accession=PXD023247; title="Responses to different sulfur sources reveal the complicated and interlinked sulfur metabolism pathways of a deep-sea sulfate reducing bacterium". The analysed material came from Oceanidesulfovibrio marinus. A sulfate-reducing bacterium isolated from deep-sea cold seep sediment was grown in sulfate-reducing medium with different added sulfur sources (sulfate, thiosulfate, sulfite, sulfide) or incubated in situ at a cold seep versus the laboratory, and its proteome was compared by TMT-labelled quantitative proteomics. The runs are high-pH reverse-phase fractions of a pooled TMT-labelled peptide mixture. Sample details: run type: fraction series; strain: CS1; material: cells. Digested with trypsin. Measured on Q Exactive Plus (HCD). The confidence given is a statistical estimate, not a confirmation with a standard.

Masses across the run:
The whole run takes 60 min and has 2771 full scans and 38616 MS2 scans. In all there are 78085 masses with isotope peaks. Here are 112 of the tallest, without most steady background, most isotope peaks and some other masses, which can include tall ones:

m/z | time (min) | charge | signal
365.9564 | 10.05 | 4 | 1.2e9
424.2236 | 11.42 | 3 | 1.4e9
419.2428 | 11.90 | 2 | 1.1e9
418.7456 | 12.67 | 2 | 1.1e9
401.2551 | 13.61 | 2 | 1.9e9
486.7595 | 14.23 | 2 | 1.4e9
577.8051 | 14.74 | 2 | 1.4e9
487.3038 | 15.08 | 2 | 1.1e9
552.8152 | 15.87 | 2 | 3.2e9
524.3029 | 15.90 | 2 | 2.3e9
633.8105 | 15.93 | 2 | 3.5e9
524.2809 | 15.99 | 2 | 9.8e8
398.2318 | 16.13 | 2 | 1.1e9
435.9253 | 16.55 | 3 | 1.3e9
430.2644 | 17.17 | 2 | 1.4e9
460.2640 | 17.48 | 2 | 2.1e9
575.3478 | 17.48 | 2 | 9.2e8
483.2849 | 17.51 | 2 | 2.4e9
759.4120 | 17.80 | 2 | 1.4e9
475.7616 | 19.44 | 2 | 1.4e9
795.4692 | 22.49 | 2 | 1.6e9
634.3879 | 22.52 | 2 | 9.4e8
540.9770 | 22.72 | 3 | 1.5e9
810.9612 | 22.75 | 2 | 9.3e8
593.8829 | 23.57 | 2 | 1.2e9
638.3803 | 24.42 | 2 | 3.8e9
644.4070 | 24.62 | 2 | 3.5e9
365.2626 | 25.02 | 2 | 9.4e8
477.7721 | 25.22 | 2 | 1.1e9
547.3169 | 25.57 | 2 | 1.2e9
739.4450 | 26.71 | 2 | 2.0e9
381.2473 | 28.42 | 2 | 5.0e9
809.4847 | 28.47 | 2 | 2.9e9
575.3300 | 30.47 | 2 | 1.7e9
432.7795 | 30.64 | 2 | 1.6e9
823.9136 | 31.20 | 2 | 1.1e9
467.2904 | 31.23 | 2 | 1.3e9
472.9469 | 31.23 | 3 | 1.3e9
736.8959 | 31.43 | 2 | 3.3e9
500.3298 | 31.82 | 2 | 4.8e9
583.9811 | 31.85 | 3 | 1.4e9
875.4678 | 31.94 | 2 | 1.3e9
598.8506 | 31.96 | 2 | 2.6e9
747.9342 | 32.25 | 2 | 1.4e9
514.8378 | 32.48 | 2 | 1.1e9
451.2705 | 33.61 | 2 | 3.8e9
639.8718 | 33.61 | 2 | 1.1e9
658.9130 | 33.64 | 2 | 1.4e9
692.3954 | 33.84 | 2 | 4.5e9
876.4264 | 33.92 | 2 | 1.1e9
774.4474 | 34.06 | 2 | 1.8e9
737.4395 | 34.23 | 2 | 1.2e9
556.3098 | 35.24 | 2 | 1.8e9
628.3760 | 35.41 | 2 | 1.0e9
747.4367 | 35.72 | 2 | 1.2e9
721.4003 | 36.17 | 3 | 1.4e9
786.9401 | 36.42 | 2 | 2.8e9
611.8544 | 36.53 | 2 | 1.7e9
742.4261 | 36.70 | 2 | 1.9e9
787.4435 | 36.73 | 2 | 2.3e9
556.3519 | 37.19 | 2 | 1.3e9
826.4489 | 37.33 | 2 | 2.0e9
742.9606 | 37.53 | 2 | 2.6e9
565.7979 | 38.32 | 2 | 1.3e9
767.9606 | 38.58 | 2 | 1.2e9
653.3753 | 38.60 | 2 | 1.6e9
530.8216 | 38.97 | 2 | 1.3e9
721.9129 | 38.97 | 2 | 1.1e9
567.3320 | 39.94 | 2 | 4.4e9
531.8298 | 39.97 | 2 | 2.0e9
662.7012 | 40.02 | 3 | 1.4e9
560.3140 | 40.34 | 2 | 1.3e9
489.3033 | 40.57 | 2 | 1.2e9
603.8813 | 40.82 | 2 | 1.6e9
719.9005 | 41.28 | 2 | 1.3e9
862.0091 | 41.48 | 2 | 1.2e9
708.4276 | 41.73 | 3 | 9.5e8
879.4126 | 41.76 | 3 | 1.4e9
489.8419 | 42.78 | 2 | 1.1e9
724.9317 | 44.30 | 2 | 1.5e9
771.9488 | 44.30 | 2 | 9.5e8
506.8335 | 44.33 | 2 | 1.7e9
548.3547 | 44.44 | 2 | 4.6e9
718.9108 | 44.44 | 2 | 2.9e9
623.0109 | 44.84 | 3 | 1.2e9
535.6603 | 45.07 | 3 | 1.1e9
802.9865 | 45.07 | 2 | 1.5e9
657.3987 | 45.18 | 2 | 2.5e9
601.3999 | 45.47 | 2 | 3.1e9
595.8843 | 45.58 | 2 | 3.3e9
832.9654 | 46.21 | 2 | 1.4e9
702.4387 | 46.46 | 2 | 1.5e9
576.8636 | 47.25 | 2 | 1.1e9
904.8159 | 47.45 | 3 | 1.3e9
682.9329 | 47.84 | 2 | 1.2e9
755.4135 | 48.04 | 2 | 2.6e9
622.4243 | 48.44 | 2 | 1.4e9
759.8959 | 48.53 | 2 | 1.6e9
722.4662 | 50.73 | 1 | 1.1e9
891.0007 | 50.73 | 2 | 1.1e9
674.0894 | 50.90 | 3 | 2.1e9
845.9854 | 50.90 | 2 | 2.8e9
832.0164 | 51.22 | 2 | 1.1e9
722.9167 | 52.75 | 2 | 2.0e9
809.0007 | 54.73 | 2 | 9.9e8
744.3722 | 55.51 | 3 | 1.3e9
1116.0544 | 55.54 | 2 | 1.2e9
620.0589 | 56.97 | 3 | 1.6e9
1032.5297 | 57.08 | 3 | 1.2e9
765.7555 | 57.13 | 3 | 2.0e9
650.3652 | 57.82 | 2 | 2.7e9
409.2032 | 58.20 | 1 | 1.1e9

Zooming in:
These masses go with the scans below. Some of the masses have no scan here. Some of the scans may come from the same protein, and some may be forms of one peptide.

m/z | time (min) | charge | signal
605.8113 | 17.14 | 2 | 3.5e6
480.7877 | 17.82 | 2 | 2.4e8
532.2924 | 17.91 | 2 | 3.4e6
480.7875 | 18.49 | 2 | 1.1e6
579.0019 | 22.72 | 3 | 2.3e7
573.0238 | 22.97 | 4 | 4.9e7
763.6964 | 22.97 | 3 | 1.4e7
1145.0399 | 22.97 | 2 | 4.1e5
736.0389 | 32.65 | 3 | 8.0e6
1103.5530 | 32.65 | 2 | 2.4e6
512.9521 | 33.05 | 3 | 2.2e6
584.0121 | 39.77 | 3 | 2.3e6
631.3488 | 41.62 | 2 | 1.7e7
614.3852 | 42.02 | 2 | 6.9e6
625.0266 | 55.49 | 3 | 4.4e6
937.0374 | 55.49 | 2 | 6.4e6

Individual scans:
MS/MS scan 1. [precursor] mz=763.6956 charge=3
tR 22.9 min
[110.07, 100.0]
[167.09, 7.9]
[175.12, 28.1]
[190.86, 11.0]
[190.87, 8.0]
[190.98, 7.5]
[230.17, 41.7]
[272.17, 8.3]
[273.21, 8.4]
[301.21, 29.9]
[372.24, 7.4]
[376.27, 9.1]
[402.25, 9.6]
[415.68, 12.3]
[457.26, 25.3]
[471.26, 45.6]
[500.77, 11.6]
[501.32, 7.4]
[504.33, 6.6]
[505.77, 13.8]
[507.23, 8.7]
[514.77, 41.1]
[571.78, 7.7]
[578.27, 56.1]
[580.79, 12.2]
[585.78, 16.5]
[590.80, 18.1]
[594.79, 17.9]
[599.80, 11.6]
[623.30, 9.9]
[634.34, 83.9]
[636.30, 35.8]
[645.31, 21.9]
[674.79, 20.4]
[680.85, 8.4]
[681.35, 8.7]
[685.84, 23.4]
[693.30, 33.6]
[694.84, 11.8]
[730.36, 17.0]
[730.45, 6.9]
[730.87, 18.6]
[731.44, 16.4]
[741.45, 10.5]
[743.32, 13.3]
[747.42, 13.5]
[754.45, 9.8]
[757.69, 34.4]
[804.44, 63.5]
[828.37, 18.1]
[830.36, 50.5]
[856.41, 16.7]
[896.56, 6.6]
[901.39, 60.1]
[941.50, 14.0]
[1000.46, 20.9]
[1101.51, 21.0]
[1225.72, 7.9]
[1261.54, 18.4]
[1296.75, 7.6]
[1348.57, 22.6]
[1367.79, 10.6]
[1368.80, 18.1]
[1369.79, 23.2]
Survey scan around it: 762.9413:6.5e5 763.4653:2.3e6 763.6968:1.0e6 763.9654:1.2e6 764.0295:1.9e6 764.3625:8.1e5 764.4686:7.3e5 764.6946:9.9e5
Top hit: (tmt)-AAFDLGHSC(cam)TVAHDAC(cam)ATR
Assignment confidence: almost certain, 99%
Protein: Cysteine hydrolase (DQK91_21775, A0A6P1Z9Q9)
Fragment annotation:
mz,ion
110.07,immonium H
175.12,y1
230.17,cleaved tag
273.21,a1
301.21,b1
372.24,b2
415.68,y7++
471.26,b7++
505.77,b8-H2O++
507.23,y4
514.77,b8++
578.27,y5
585.78,b9-H2O++
594.79,b9++
634.34,b4
636.30,b10-H2O++
645.31,b10++
674.79,y12++
685.84,b11-H2O++
693.30,y6
694.84,b11++
730.36,b12++
730.87,b12++ isotope
743.32,y13++
747.42,b5
757.69,prec-H2O+++
804.44,b6
828.37,y15++
830.36,y7
856.41,b14++
901.39,y8
941.50,b7
1000.46,y9
1101.51,y10
1261.54,y11
1348.57,y12

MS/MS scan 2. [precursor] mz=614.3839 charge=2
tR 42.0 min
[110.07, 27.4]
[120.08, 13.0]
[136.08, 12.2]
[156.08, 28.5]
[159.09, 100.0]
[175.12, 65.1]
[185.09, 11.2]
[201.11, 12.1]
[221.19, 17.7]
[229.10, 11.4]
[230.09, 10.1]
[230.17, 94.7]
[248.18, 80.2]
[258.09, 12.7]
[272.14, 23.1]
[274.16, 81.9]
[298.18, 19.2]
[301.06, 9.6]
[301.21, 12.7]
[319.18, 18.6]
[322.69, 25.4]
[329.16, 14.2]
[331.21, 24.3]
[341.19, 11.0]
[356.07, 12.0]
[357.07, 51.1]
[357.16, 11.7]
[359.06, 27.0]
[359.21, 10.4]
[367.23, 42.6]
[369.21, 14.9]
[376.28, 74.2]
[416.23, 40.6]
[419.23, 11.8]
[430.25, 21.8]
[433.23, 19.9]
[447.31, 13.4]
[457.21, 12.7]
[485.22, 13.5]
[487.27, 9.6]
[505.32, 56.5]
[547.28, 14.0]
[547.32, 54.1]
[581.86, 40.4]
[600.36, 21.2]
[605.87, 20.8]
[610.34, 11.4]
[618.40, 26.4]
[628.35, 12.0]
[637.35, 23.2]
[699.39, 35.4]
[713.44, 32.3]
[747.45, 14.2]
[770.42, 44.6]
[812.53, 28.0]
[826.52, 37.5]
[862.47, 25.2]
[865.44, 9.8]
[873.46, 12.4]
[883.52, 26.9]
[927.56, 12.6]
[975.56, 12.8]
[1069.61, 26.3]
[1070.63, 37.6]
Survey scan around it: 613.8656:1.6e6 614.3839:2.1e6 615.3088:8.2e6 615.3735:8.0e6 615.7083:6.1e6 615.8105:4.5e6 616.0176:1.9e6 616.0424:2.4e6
Top hit: (tmt)-ADAILLINR
Assignment confidence: almost certain, 99%
Protein: Uncharacterized protein (DQK91_20490, A0A6P1ZC97)
Fragment annotation:
mz,ion
175.12,y1
230.17,cleaved tag
272.14,y2-NH3
301.21,b1
416.23,b2
487.27,b3
600.36,b4
605.87,prec-NH3++
713.44,b5
812.53,y7
826.52,b6
927.56,y8

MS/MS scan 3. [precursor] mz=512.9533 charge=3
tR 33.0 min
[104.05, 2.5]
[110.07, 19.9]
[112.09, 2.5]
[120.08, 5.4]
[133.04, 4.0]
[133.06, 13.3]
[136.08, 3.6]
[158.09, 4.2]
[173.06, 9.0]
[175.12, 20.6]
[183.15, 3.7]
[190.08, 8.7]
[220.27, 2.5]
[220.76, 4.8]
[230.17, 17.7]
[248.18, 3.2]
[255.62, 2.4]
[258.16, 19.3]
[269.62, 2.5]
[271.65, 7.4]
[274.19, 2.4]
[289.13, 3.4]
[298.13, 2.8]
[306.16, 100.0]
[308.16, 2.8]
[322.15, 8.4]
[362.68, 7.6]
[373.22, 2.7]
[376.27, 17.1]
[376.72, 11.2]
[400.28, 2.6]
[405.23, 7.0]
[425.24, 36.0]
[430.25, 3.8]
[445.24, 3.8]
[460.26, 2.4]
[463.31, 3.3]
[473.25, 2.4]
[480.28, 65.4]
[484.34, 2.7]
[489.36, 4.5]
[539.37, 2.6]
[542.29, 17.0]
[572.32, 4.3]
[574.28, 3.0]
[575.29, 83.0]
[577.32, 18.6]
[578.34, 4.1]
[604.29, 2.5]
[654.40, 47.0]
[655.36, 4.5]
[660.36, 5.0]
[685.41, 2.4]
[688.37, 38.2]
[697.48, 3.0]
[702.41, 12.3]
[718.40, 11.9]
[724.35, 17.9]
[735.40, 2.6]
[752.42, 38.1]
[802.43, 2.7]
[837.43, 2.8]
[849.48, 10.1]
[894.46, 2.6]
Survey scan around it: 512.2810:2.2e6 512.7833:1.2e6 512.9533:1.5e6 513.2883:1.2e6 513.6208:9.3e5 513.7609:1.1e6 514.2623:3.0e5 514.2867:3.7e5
Top hit: (tmt)-ETDIPPLHMVR
Assignment confidence: almost certain, 99%
Protein: Uncharacterized protein (DQK91_20490, A0A6P1ZC97)
Fragment annotation:
mz,ion
104.05,immonium M
110.07,immonium H
112.09,immonium R-NH3
158.09,y1-NH3
175.12,y1
230.17,cleaved tag
271.65,y4++
274.19,y2
376.72,y6++
405.23,y3
425.24,y7++
460.26,b2
542.29,y4
575.29,b3
688.37,b4
735.40,y6-NH3
752.42,y6
849.48,y7

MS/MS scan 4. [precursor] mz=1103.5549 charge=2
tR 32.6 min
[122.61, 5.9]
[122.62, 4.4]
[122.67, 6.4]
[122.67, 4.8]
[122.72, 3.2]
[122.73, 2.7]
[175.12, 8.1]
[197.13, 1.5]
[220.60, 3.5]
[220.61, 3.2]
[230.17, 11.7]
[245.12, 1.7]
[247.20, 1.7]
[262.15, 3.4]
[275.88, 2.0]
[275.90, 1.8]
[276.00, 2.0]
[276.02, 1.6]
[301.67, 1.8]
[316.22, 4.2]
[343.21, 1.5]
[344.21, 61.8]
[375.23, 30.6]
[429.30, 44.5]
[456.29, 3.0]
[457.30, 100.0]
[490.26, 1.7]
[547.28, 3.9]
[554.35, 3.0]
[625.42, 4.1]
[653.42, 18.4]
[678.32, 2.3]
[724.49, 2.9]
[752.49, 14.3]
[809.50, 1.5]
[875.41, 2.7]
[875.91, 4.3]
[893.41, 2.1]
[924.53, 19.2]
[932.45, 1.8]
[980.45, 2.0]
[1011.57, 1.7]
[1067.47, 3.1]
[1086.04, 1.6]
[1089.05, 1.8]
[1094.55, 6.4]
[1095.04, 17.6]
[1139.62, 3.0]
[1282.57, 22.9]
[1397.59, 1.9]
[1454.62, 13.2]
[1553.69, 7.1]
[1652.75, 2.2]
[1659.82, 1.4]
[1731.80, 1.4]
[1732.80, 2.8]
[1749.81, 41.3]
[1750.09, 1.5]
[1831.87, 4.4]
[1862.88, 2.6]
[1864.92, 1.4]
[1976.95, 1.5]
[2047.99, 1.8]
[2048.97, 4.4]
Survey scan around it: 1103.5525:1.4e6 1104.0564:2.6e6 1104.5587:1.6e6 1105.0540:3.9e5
Top hit: (tmt)-NIPVVGDSQSSSQMGDISR
Assignment confidence: almost certain, 99%
Protein: ADP-heptose synthase (E8L03_01220, A0ABX6ND00)
Fragment annotation:
mz,ion
175.12,y1
197.13,int PV
230.17,cleaved tag
245.12,y2-NH3
262.15,y2
316.22,a1
344.21,b1
375.23,y3
429.30,a2
457.30,b2
490.26,y4
547.28,y5
554.35,b3
625.42,a4
653.42,b4
678.32,y6
724.49,a5
752.49,b5
809.50,b6
875.41,y17++
875.91,y17++ isotope
893.41,y8
924.53,b7
980.45,y9
1011.57,b8
1067.47,y10
1094.55,prec-H2O++
1095.04,prec-NH3++
1139.62,b9
1282.57,y12
1397.59,y13
1454.62,y14
1553.69,y15
1652.75,y16
1659.82,b14
1731.80,y17-H2O
1732.80,y17-H2O isotope
1749.81,y17
1831.87,b16
1862.88,y18

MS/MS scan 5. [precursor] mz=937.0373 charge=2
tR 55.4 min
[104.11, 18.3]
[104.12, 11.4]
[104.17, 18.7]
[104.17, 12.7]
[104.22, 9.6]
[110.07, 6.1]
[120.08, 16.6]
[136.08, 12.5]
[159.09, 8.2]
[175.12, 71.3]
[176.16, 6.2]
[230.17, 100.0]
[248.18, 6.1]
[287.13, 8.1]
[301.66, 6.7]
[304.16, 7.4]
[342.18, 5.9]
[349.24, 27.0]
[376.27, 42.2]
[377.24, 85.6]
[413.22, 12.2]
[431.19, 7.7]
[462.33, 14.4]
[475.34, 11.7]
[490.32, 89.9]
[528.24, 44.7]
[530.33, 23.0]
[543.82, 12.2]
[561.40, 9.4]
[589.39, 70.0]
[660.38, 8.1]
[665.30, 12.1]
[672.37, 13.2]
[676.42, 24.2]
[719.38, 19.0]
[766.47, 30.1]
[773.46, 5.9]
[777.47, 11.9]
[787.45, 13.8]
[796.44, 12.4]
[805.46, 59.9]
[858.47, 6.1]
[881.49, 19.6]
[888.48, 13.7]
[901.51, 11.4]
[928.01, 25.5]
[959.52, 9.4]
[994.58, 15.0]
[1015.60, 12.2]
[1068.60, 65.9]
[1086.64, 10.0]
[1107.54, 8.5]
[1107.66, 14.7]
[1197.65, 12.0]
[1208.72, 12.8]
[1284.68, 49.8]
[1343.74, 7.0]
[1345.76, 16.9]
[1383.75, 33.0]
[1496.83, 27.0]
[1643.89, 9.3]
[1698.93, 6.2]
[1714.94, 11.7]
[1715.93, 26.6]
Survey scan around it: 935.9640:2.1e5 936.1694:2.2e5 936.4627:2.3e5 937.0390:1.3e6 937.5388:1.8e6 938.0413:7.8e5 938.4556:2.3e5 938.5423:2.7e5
Top hit: (tmt)-FLVSEPLAQELIER
Assignment confidence: almost certain, 99%
Protein: Uncharacterized protein (DQK91_20490, A0A6P1ZC97)
Fragment annotation:
mz,ion
120.08,immonium F
175.12,y1
230.17,cleaved tag
287.13,y2-NH3
304.16,y2
349.24,a1
377.24,b1
462.33,a2
490.32,b2
530.33,y4
561.40,a3
589.39,b3
676.42,b4
777.47,a5
787.45,b5-H2O
805.46,b5
858.47,y7
1015.60,b7
1068.60,y9
1086.64,b8
1197.65,y10
1284.68,y11
1343.74,b10
1383.75,y12
1496.83,y13

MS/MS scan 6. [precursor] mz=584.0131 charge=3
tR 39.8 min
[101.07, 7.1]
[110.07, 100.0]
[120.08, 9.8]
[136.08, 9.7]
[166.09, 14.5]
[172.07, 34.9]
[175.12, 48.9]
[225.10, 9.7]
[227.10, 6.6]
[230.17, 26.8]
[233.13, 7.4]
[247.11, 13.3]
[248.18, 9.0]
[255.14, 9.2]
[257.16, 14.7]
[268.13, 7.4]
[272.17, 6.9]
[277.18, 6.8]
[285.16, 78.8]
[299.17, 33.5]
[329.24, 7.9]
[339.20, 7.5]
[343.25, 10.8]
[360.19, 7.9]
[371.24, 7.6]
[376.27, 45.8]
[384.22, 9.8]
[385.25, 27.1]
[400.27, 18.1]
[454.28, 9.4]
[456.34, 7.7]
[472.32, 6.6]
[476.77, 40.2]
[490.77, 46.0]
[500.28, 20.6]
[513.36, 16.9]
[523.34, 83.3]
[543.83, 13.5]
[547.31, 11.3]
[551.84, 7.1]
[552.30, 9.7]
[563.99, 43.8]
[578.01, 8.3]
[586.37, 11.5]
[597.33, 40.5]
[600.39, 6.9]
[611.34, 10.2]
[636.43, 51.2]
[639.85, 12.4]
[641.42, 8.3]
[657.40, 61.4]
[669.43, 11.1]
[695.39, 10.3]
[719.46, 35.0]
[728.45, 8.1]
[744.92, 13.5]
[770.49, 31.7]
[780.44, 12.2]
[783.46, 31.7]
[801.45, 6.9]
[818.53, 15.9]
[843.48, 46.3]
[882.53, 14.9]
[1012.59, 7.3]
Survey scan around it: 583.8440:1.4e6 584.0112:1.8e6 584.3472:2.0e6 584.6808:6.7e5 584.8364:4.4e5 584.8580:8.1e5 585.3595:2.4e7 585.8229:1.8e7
Top hit: (tmt)-LLSGQDHLANLALR
Assignment confidence: almost certain, 98%
Protein: Polysaccharide export outer membrane protein (E8L03_20180, A0ABX6NK97)
Fragment annotation:
mz,ion
101.07,immonium Q
110.07,immonium H
175.12,y1
230.17,cleaved tag
299.17,int LAN
343.25,b1
454.28,y8++
456.34,b2
472.32,y4
490.77,b7++
547.31,b8++
578.01,prec-H2O+++
586.37,y5
600.39,b4
639.85,b10++
657.40,y6
695.39,y13-H2O++
728.45,b5
770.49,y7
843.48,b6

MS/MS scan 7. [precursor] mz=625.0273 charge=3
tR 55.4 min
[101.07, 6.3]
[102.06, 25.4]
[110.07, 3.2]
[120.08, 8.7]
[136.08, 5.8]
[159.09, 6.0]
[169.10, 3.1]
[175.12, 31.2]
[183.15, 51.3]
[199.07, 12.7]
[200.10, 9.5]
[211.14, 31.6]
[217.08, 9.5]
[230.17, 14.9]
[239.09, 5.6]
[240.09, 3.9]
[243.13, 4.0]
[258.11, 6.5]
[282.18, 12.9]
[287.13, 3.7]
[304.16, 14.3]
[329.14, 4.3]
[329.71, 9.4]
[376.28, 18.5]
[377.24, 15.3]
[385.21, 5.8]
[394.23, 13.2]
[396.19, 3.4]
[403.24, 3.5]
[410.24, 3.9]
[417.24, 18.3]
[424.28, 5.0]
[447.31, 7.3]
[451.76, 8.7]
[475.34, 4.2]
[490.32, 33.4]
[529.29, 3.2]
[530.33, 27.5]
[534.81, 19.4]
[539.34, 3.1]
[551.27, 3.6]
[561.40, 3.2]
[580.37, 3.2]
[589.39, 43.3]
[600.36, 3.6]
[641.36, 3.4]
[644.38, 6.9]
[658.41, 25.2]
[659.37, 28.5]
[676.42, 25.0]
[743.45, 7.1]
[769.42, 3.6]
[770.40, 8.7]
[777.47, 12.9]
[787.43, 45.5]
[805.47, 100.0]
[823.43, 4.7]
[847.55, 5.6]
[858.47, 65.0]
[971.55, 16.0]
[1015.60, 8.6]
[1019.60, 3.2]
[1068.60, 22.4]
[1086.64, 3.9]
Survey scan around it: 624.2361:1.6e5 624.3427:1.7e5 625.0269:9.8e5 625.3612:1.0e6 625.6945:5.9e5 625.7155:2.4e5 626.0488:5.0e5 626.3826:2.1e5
Same neutral mass as scan 5, in a different charge state and at about the same time. The peaks in common include scan 5's b5, b7, b8, y1, y2, y4, y7 and y9.
Top hit: (tmt)-FLVSEPLAQELIER
Assignment confidence: almost certain, 99%
Protein: Uncharacterized protein (DQK91_20490, A0A6P1ZC97)
Fragment annotation:
mz,ion
101.07,immonium Q
102.06,immonium E
120.08,immonium F
175.12,y1
183.15,int PL-CO
199.07,int SE-H2O
200.10,int AQ
211.14,int PL
217.08,int SE
230.17,cleaved tag
243.13,int EL
258.11,int QE
282.18,int PLA
287.13,y2-NH3
304.16,y2
329.14,int AQE
377.24,b1
385.21,y6-H2O++
410.24,int PLAQ
417.24,y3
490.32,b2
530.33,y4
534.81,y9++
561.40,a3
589.39,b3
641.36,y5-H2O
658.41,b4-H2O
659.37,y5
676.42,b4
769.42,y6-H2O
770.40,y6-NH3
777.47,a5
787.43,y6
805.47,b5
858.47,y7
971.55,y8
1015.60,b7
1068.60,y9
1086.64,b8
Probable second peptide in the scan: (tmt)-SVVEVIGDPLVHLIR/3 at m/z 625.72, with b4 644.38, b5 743.45, y7 847.55, y9 1019.60

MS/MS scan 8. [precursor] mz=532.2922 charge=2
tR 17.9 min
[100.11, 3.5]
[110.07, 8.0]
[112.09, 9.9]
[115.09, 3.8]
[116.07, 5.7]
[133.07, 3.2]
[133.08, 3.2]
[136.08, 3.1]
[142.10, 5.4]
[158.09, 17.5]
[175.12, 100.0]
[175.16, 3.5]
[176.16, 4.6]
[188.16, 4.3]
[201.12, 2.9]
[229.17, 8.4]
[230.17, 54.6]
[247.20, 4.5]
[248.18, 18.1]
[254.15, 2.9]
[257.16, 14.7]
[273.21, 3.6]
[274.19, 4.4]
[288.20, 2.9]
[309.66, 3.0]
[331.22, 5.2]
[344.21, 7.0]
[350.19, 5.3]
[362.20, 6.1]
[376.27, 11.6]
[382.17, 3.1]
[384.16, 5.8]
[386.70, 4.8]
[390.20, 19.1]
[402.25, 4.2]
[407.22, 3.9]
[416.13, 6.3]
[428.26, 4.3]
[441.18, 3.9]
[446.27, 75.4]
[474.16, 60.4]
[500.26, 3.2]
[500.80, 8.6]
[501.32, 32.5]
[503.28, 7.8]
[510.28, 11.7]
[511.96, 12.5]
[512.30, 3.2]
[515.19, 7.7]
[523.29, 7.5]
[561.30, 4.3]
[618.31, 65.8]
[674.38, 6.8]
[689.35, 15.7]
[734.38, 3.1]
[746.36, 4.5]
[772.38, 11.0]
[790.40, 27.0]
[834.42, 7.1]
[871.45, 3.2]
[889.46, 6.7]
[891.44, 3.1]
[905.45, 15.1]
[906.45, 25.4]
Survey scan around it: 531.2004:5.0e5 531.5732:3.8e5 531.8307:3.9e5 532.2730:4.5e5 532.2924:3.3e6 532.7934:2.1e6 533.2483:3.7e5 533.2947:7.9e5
Top hit: (tmt)-C(cam)IDATVR
Assignment confidence: almost certain, 99%
Protein: Cysteine hydrolase (DQK91_21775, A0A6P1Z9Q9)
Fragment annotation:
mz,ion
112.09,immonium R-NH3
158.09,y1-NH3
175.12,y1
201.12,int TV
230.17,cleaved tag
257.16,y2-NH3
274.19,y2
362.20,a1
390.20,b1
428.26,y4-H2O
446.27,y4
503.28,b2
523.29,prec-H2O++
561.30,y5
618.31,b3
674.38,y6
689.35,b4
772.38,b5-H2O
790.40,b5
871.45,b6-H2O
889.46,b6

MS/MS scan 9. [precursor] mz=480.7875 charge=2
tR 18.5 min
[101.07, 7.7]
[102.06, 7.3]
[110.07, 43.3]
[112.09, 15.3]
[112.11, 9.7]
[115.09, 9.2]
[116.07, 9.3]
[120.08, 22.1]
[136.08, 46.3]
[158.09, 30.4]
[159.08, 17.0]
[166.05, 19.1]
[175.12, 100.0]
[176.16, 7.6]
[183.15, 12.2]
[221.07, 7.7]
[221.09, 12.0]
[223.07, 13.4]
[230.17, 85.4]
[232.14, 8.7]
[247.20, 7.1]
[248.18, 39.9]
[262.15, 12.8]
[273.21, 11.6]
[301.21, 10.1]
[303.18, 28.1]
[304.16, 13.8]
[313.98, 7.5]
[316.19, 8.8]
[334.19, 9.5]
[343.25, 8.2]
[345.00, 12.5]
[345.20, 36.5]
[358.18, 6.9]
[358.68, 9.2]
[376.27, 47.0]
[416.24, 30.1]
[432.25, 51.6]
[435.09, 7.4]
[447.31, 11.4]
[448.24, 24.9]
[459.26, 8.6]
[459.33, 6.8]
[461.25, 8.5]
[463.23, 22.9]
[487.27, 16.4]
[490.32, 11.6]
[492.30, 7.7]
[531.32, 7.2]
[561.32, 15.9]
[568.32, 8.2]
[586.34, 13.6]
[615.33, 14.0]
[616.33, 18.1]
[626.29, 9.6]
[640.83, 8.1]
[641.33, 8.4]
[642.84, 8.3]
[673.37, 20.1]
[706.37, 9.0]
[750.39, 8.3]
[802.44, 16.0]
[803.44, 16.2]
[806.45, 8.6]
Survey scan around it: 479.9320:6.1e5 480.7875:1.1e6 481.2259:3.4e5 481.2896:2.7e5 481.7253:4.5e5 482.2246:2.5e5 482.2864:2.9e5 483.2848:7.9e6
Top hit: (tmt)-AEGVSLR
Assignment confidence: almost certain, 98%
Protein: Polysaccharide export outer membrane protein (E8L03_20180, A0ABX6NK97)
Fragment annotation:
mz,ion
102.06,immonium E
112.09,immonium R-NH3
158.09,y1-NH3
175.12,y1
230.17,cleaved tag
273.21,a1
301.21,b1
487.27,b3
531.32,y5
586.34,b4
673.37,b5

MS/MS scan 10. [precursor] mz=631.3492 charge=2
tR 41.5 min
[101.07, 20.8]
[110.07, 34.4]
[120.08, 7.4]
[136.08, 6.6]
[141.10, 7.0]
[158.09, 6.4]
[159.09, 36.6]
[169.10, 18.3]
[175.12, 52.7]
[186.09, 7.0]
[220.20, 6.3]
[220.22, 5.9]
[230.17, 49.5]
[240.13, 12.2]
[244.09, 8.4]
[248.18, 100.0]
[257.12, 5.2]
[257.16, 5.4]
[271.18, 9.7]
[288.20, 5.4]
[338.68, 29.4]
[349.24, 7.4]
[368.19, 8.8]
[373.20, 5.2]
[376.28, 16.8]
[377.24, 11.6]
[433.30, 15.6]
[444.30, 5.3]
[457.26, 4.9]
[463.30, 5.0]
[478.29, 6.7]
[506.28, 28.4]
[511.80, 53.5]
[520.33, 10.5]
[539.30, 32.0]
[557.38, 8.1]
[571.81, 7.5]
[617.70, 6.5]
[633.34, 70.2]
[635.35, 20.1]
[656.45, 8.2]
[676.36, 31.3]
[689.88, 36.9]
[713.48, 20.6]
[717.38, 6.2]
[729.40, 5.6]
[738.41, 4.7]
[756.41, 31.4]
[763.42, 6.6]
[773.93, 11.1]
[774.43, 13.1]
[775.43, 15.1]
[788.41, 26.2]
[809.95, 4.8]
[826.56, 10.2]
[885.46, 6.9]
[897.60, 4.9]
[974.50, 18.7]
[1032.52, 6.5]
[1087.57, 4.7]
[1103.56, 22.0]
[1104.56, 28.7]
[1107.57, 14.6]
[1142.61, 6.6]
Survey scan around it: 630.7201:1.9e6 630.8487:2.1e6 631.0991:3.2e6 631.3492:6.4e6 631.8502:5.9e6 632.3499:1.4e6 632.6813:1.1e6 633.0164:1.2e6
Top hit: (tmt)-FEPNAWIR
Assignment confidence: almost certain, 99%
Protein: Acyltransferase (DQK91_09550, A0A6P1ZGK1)
Fragment annotation:
mz,ion
120.08,immonium F
158.09,y1-NH3
159.09,immonium W
175.12,y1
230.17,cleaved tag
271.18,y2-NH3
288.20,y2
349.24,a1
377.24,b1
457.26,y3-NH3
478.29,a2
506.28,b2
717.38,b4
756.41,y6
788.41,b5
885.46,y7
974.50,b6
1087.57,b7

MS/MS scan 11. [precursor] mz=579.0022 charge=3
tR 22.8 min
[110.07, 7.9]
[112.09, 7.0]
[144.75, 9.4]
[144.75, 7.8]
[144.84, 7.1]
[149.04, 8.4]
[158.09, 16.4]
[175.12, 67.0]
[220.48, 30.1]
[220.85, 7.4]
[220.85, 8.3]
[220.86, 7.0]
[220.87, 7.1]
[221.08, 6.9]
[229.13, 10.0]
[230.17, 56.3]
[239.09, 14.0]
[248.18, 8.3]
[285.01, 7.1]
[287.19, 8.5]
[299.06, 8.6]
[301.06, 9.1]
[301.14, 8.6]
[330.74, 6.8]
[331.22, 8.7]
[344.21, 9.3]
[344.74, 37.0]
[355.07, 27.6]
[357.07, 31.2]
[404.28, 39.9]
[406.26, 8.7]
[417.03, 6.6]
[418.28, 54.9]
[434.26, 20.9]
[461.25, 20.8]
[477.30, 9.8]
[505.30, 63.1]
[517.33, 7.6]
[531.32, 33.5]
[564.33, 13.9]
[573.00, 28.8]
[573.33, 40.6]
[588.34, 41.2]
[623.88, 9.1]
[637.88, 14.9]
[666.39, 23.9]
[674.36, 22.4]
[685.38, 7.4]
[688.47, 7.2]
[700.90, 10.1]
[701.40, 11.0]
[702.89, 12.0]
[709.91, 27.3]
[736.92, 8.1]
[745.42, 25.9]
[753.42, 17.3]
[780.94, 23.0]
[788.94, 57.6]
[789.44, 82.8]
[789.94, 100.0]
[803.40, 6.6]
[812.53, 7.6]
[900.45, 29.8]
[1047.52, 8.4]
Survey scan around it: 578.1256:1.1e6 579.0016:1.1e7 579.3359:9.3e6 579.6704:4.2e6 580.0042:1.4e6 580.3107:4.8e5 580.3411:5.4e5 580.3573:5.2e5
Top hit: (tmt)-TK(tmt)FPENVGSAAR
Assignment confidence: almost certain, 99%
Protein: tRNA (cytidine/uridine-2'-O-)-methyltransferase TrmJ (trmJ, A0A6P1ZGV2)
Fragment annotation:
mz,ion
112.09,immonium R-NH3
158.09,y1-NH3
175.12,y1
229.13,y2-NH3
230.17,cleaved tag
331.22,b1
344.74,b2++
418.28,b3++
461.25,y5
531.32,b5++
573.00,prec-H2O+++
573.33,prec-NH3+++
588.34,b6++
637.88,b7++
666.39,b8++
674.36,y7
688.47,b2
700.90,b9-H2O++
701.40,b9-NH3++
702.89,y11++
709.91,b9++
745.42,b10++
780.94,b11++
803.40,y8
900.45,y9
1047.52,y10

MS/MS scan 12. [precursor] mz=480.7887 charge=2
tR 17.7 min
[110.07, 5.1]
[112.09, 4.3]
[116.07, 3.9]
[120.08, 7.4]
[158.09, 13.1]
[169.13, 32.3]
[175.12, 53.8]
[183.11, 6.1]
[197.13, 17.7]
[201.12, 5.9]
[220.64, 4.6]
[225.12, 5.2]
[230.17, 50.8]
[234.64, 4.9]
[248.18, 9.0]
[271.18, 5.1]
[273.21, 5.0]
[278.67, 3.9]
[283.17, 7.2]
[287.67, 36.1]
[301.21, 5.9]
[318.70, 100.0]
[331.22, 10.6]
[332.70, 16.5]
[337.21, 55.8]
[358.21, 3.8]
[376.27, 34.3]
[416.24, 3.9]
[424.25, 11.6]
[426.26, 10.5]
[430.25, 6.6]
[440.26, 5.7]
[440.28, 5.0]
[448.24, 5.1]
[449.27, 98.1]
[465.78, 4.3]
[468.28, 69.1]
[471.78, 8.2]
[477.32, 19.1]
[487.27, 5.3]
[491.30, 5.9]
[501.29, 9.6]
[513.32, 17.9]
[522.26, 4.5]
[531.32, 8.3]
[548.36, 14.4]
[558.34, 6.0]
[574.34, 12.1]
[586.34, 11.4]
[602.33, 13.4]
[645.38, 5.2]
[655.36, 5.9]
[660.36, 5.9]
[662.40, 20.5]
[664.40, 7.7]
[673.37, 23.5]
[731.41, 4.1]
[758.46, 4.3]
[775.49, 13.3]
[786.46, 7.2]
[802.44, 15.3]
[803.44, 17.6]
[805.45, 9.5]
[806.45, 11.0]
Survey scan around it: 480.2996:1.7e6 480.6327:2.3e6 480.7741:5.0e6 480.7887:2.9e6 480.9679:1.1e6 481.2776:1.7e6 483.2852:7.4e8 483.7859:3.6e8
The same precursor as scan 9. Recurring here: scan 9's b1, b3, b4, b5, y1 and y5.
Top hit: (tmt)-AEGVSLR
Assignment confidence: almost certain, 99%
Protein: Polysaccharide export outer membrane protein (E8L03_20180, A0ABX6NK97)
Fragment annotation:
mz,ion
112.09,immonium R-NH3
158.09,y1-NH3
175.12,y1
230.17,cleaved tag
271.18,y2-NH3
273.21,a1
301.21,b1
358.21,y3-NH3
430.25,b2
471.78,prec-H2O++
487.27,b3
531.32,y5
558.34,a4
586.34,b4
645.38,a5
655.36,b5-H2O
660.36,y6
673.37,b5
758.46,a6
786.46,b6

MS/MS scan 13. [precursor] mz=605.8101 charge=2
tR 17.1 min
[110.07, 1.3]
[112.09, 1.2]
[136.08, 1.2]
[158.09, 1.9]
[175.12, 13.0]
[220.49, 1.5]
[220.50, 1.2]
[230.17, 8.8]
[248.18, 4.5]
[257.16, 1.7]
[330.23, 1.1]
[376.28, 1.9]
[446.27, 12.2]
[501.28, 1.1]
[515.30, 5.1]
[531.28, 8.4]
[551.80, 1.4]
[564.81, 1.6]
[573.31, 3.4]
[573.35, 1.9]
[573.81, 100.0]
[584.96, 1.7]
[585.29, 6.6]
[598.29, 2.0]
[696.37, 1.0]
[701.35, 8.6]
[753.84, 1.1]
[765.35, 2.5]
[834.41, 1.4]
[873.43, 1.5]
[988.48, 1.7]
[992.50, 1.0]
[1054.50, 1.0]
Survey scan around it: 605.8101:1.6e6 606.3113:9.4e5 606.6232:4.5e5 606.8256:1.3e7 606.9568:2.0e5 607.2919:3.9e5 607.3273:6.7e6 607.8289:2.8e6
Against scan 8, this peptide measures about 147.04 Da heavier. The peaks in common include that scan's y1 and y4. Shifted by that mass: that scan's b3 to 765.35 (b4 here).
Top hit: (tmt)-M(ox)C(cam)IDATVR
Assignment confidence: more likely than not, 65%
Protein: Cysteine hydrolase (DQK91_21775, A0A6P1Z9Q9), if the peptide is right
Fragment annotation:
mz,ion
112.09,immonium R-NH3
158.09,y1-NH3
175.12,y1
230.17,cleaved tag
257.16,y2-NH3
446.27,y4
573.81,prec-CH4SO++
701.35,b4-CH4SO
765.35,b4
834.41,y7
873.43,b6-CH4SO

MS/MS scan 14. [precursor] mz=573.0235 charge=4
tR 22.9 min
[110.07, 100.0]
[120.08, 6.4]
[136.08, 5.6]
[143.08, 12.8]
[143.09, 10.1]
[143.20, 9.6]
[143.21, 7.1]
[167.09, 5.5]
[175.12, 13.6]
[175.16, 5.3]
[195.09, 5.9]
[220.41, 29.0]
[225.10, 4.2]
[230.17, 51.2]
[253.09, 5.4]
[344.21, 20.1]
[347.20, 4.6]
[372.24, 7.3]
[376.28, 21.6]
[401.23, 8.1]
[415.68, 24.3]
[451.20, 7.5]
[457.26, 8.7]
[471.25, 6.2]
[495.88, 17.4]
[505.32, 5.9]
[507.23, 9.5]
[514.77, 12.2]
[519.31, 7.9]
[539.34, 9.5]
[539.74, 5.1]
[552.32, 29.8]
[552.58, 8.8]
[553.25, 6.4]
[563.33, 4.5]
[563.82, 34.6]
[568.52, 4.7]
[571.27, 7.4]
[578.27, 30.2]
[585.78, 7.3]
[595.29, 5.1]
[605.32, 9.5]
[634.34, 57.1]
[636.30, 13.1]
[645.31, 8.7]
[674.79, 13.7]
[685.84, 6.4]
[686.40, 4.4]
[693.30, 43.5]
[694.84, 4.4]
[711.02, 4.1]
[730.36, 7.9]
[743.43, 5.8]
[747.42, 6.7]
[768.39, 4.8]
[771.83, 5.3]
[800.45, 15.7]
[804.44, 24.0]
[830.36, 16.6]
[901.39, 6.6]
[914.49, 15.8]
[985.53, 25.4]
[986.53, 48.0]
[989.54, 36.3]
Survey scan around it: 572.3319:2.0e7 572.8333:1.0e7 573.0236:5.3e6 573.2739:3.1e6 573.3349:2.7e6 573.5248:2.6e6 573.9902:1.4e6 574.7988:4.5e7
Same neutral mass as scan 1, in a different charge state and at about the same time. The peaks in common include that scan's y1, y4, y5, y6, y7, y7++, y8 and y12++.
Top hit: (tmt)-AAFDLGHSC(cam)TVAHDAC(cam)ATR
Assignment confidence: almost certain, 99%
Protein: Cysteine hydrolase (DQK91_21775, A0A6P1Z9Q9)
Fragment annotation:
mz,ion
110.07,immonium H
120.08,immonium F
167.09,int GH-CO
175.12,y1
195.09,int GH
225.10,int HS
230.17,cleaved tag
253.09,int HD
347.20,y3
372.24,b2
415.68,y7++
451.20,y8++
471.25,b7++
495.88,y13+++
507.23,y4
514.77,b8++
519.31,b3
552.58,y15+++
568.52,prec-H2O++++
571.27,b14+++
578.27,y5
585.78,b9-H2O++
634.34,b4
636.30,b10-H2O++
645.31,b10++
674.79,y12++
685.84,b11-H2O++
693.30,y6
694.84,b11++
730.36,b12++
747.42,b5
771.83,y14++
804.44,b6
830.36,y7
901.39,y8

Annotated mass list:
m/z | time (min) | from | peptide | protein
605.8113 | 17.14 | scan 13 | (tmt)-M(ox)C(cam)IDATVR (uncertain) | Cysteine hydrolase (A0A6P1Z9Q9), if the peptide is right
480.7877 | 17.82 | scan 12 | (tmt)-AEGVSLR | Polysaccharide export outer membrane protein (A0ABX6NK97)
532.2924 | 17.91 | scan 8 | (tmt)-C(cam)IDATVR | Cysteine hydrolase (A0A6P1Z9Q9)
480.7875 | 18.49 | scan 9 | (tmt)-AEGVSLR | Polysaccharide export outer membrane protein (A0ABX6NK97)
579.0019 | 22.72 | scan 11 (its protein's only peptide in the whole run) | (tmt)-TK(tmt)FPENVGSAAR | trmJ (rests on one peptide)
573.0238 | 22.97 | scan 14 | (tmt)-AAFDLGHSC(cam)TVAHDAC(cam)ATR | Cysteine hydrolase (A0A6P1Z9Q9)
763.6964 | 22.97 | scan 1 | (tmt)-AAFDLGHSC(cam)TVAHDAC(cam)ATR | Cysteine hydrolase (A0A6P1Z9Q9)
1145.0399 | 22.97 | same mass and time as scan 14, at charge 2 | (tmt)-AAFDLGHSC(cam)TVAHDAC(cam)ATR | Cysteine hydrolase (A0A6P1Z9Q9)
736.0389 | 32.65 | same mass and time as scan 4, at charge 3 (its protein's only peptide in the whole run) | (tmt)-NIPVVGDSQSSSQMGDISR | ADP-heptose synthase (A0ABX6ND00) (rests on one peptide)
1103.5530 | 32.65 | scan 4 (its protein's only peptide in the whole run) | (tmt)-NIPVVGDSQSSSQMGDISR | ADP-heptose synthase (A0ABX6ND00) (rests on one peptide)
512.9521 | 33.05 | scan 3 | (tmt)-ETDIPPLHMVR | Uncharacterized protein (A0A6P1ZC97)
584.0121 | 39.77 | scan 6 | (tmt)-LLSGQDHLANLALR | Polysaccharide export outer membrane protein (A0ABX6NK97)
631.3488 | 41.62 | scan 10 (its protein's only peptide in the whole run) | (tmt)-FEPNAWIR | Acyltransferase (A0A6P1ZGK1) (rests on one peptide)
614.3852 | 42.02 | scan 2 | (tmt)-ADAILLINR | Uncharacterized protein (A0A6P1ZC97)
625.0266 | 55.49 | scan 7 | (tmt)-FLVSEPLAQELIER | Uncharacterized protein (A0A6P1ZC97)
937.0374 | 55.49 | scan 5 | (tmt)-FLVSEPLAQELIER | Uncharacterized protein (A0A6P1ZC97)

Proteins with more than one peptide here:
- Scans 1, 8 and 14: 2 peptides of Cysteine hydrolase (DQK91_21775, A0A6P1Z9Q9). These scans cover residues 122-147 of its 186 residues. Scan 13 may belong here too.
- Scans 2, 3, 5 and 7: 3 peptides of Uncharacterized protein (DQK91_20490, A0A6P1ZC97). These scans cover residues 17-27, 155-163 and 399-412 of its 436 residues.
- Scans 6, 9 and 12: 2 peptides of Polysaccharide export outer membrane protein (E8L03_20180, A0ABX6NK97). These scans cover residues 212-218 and 251-264 of its 360 residues.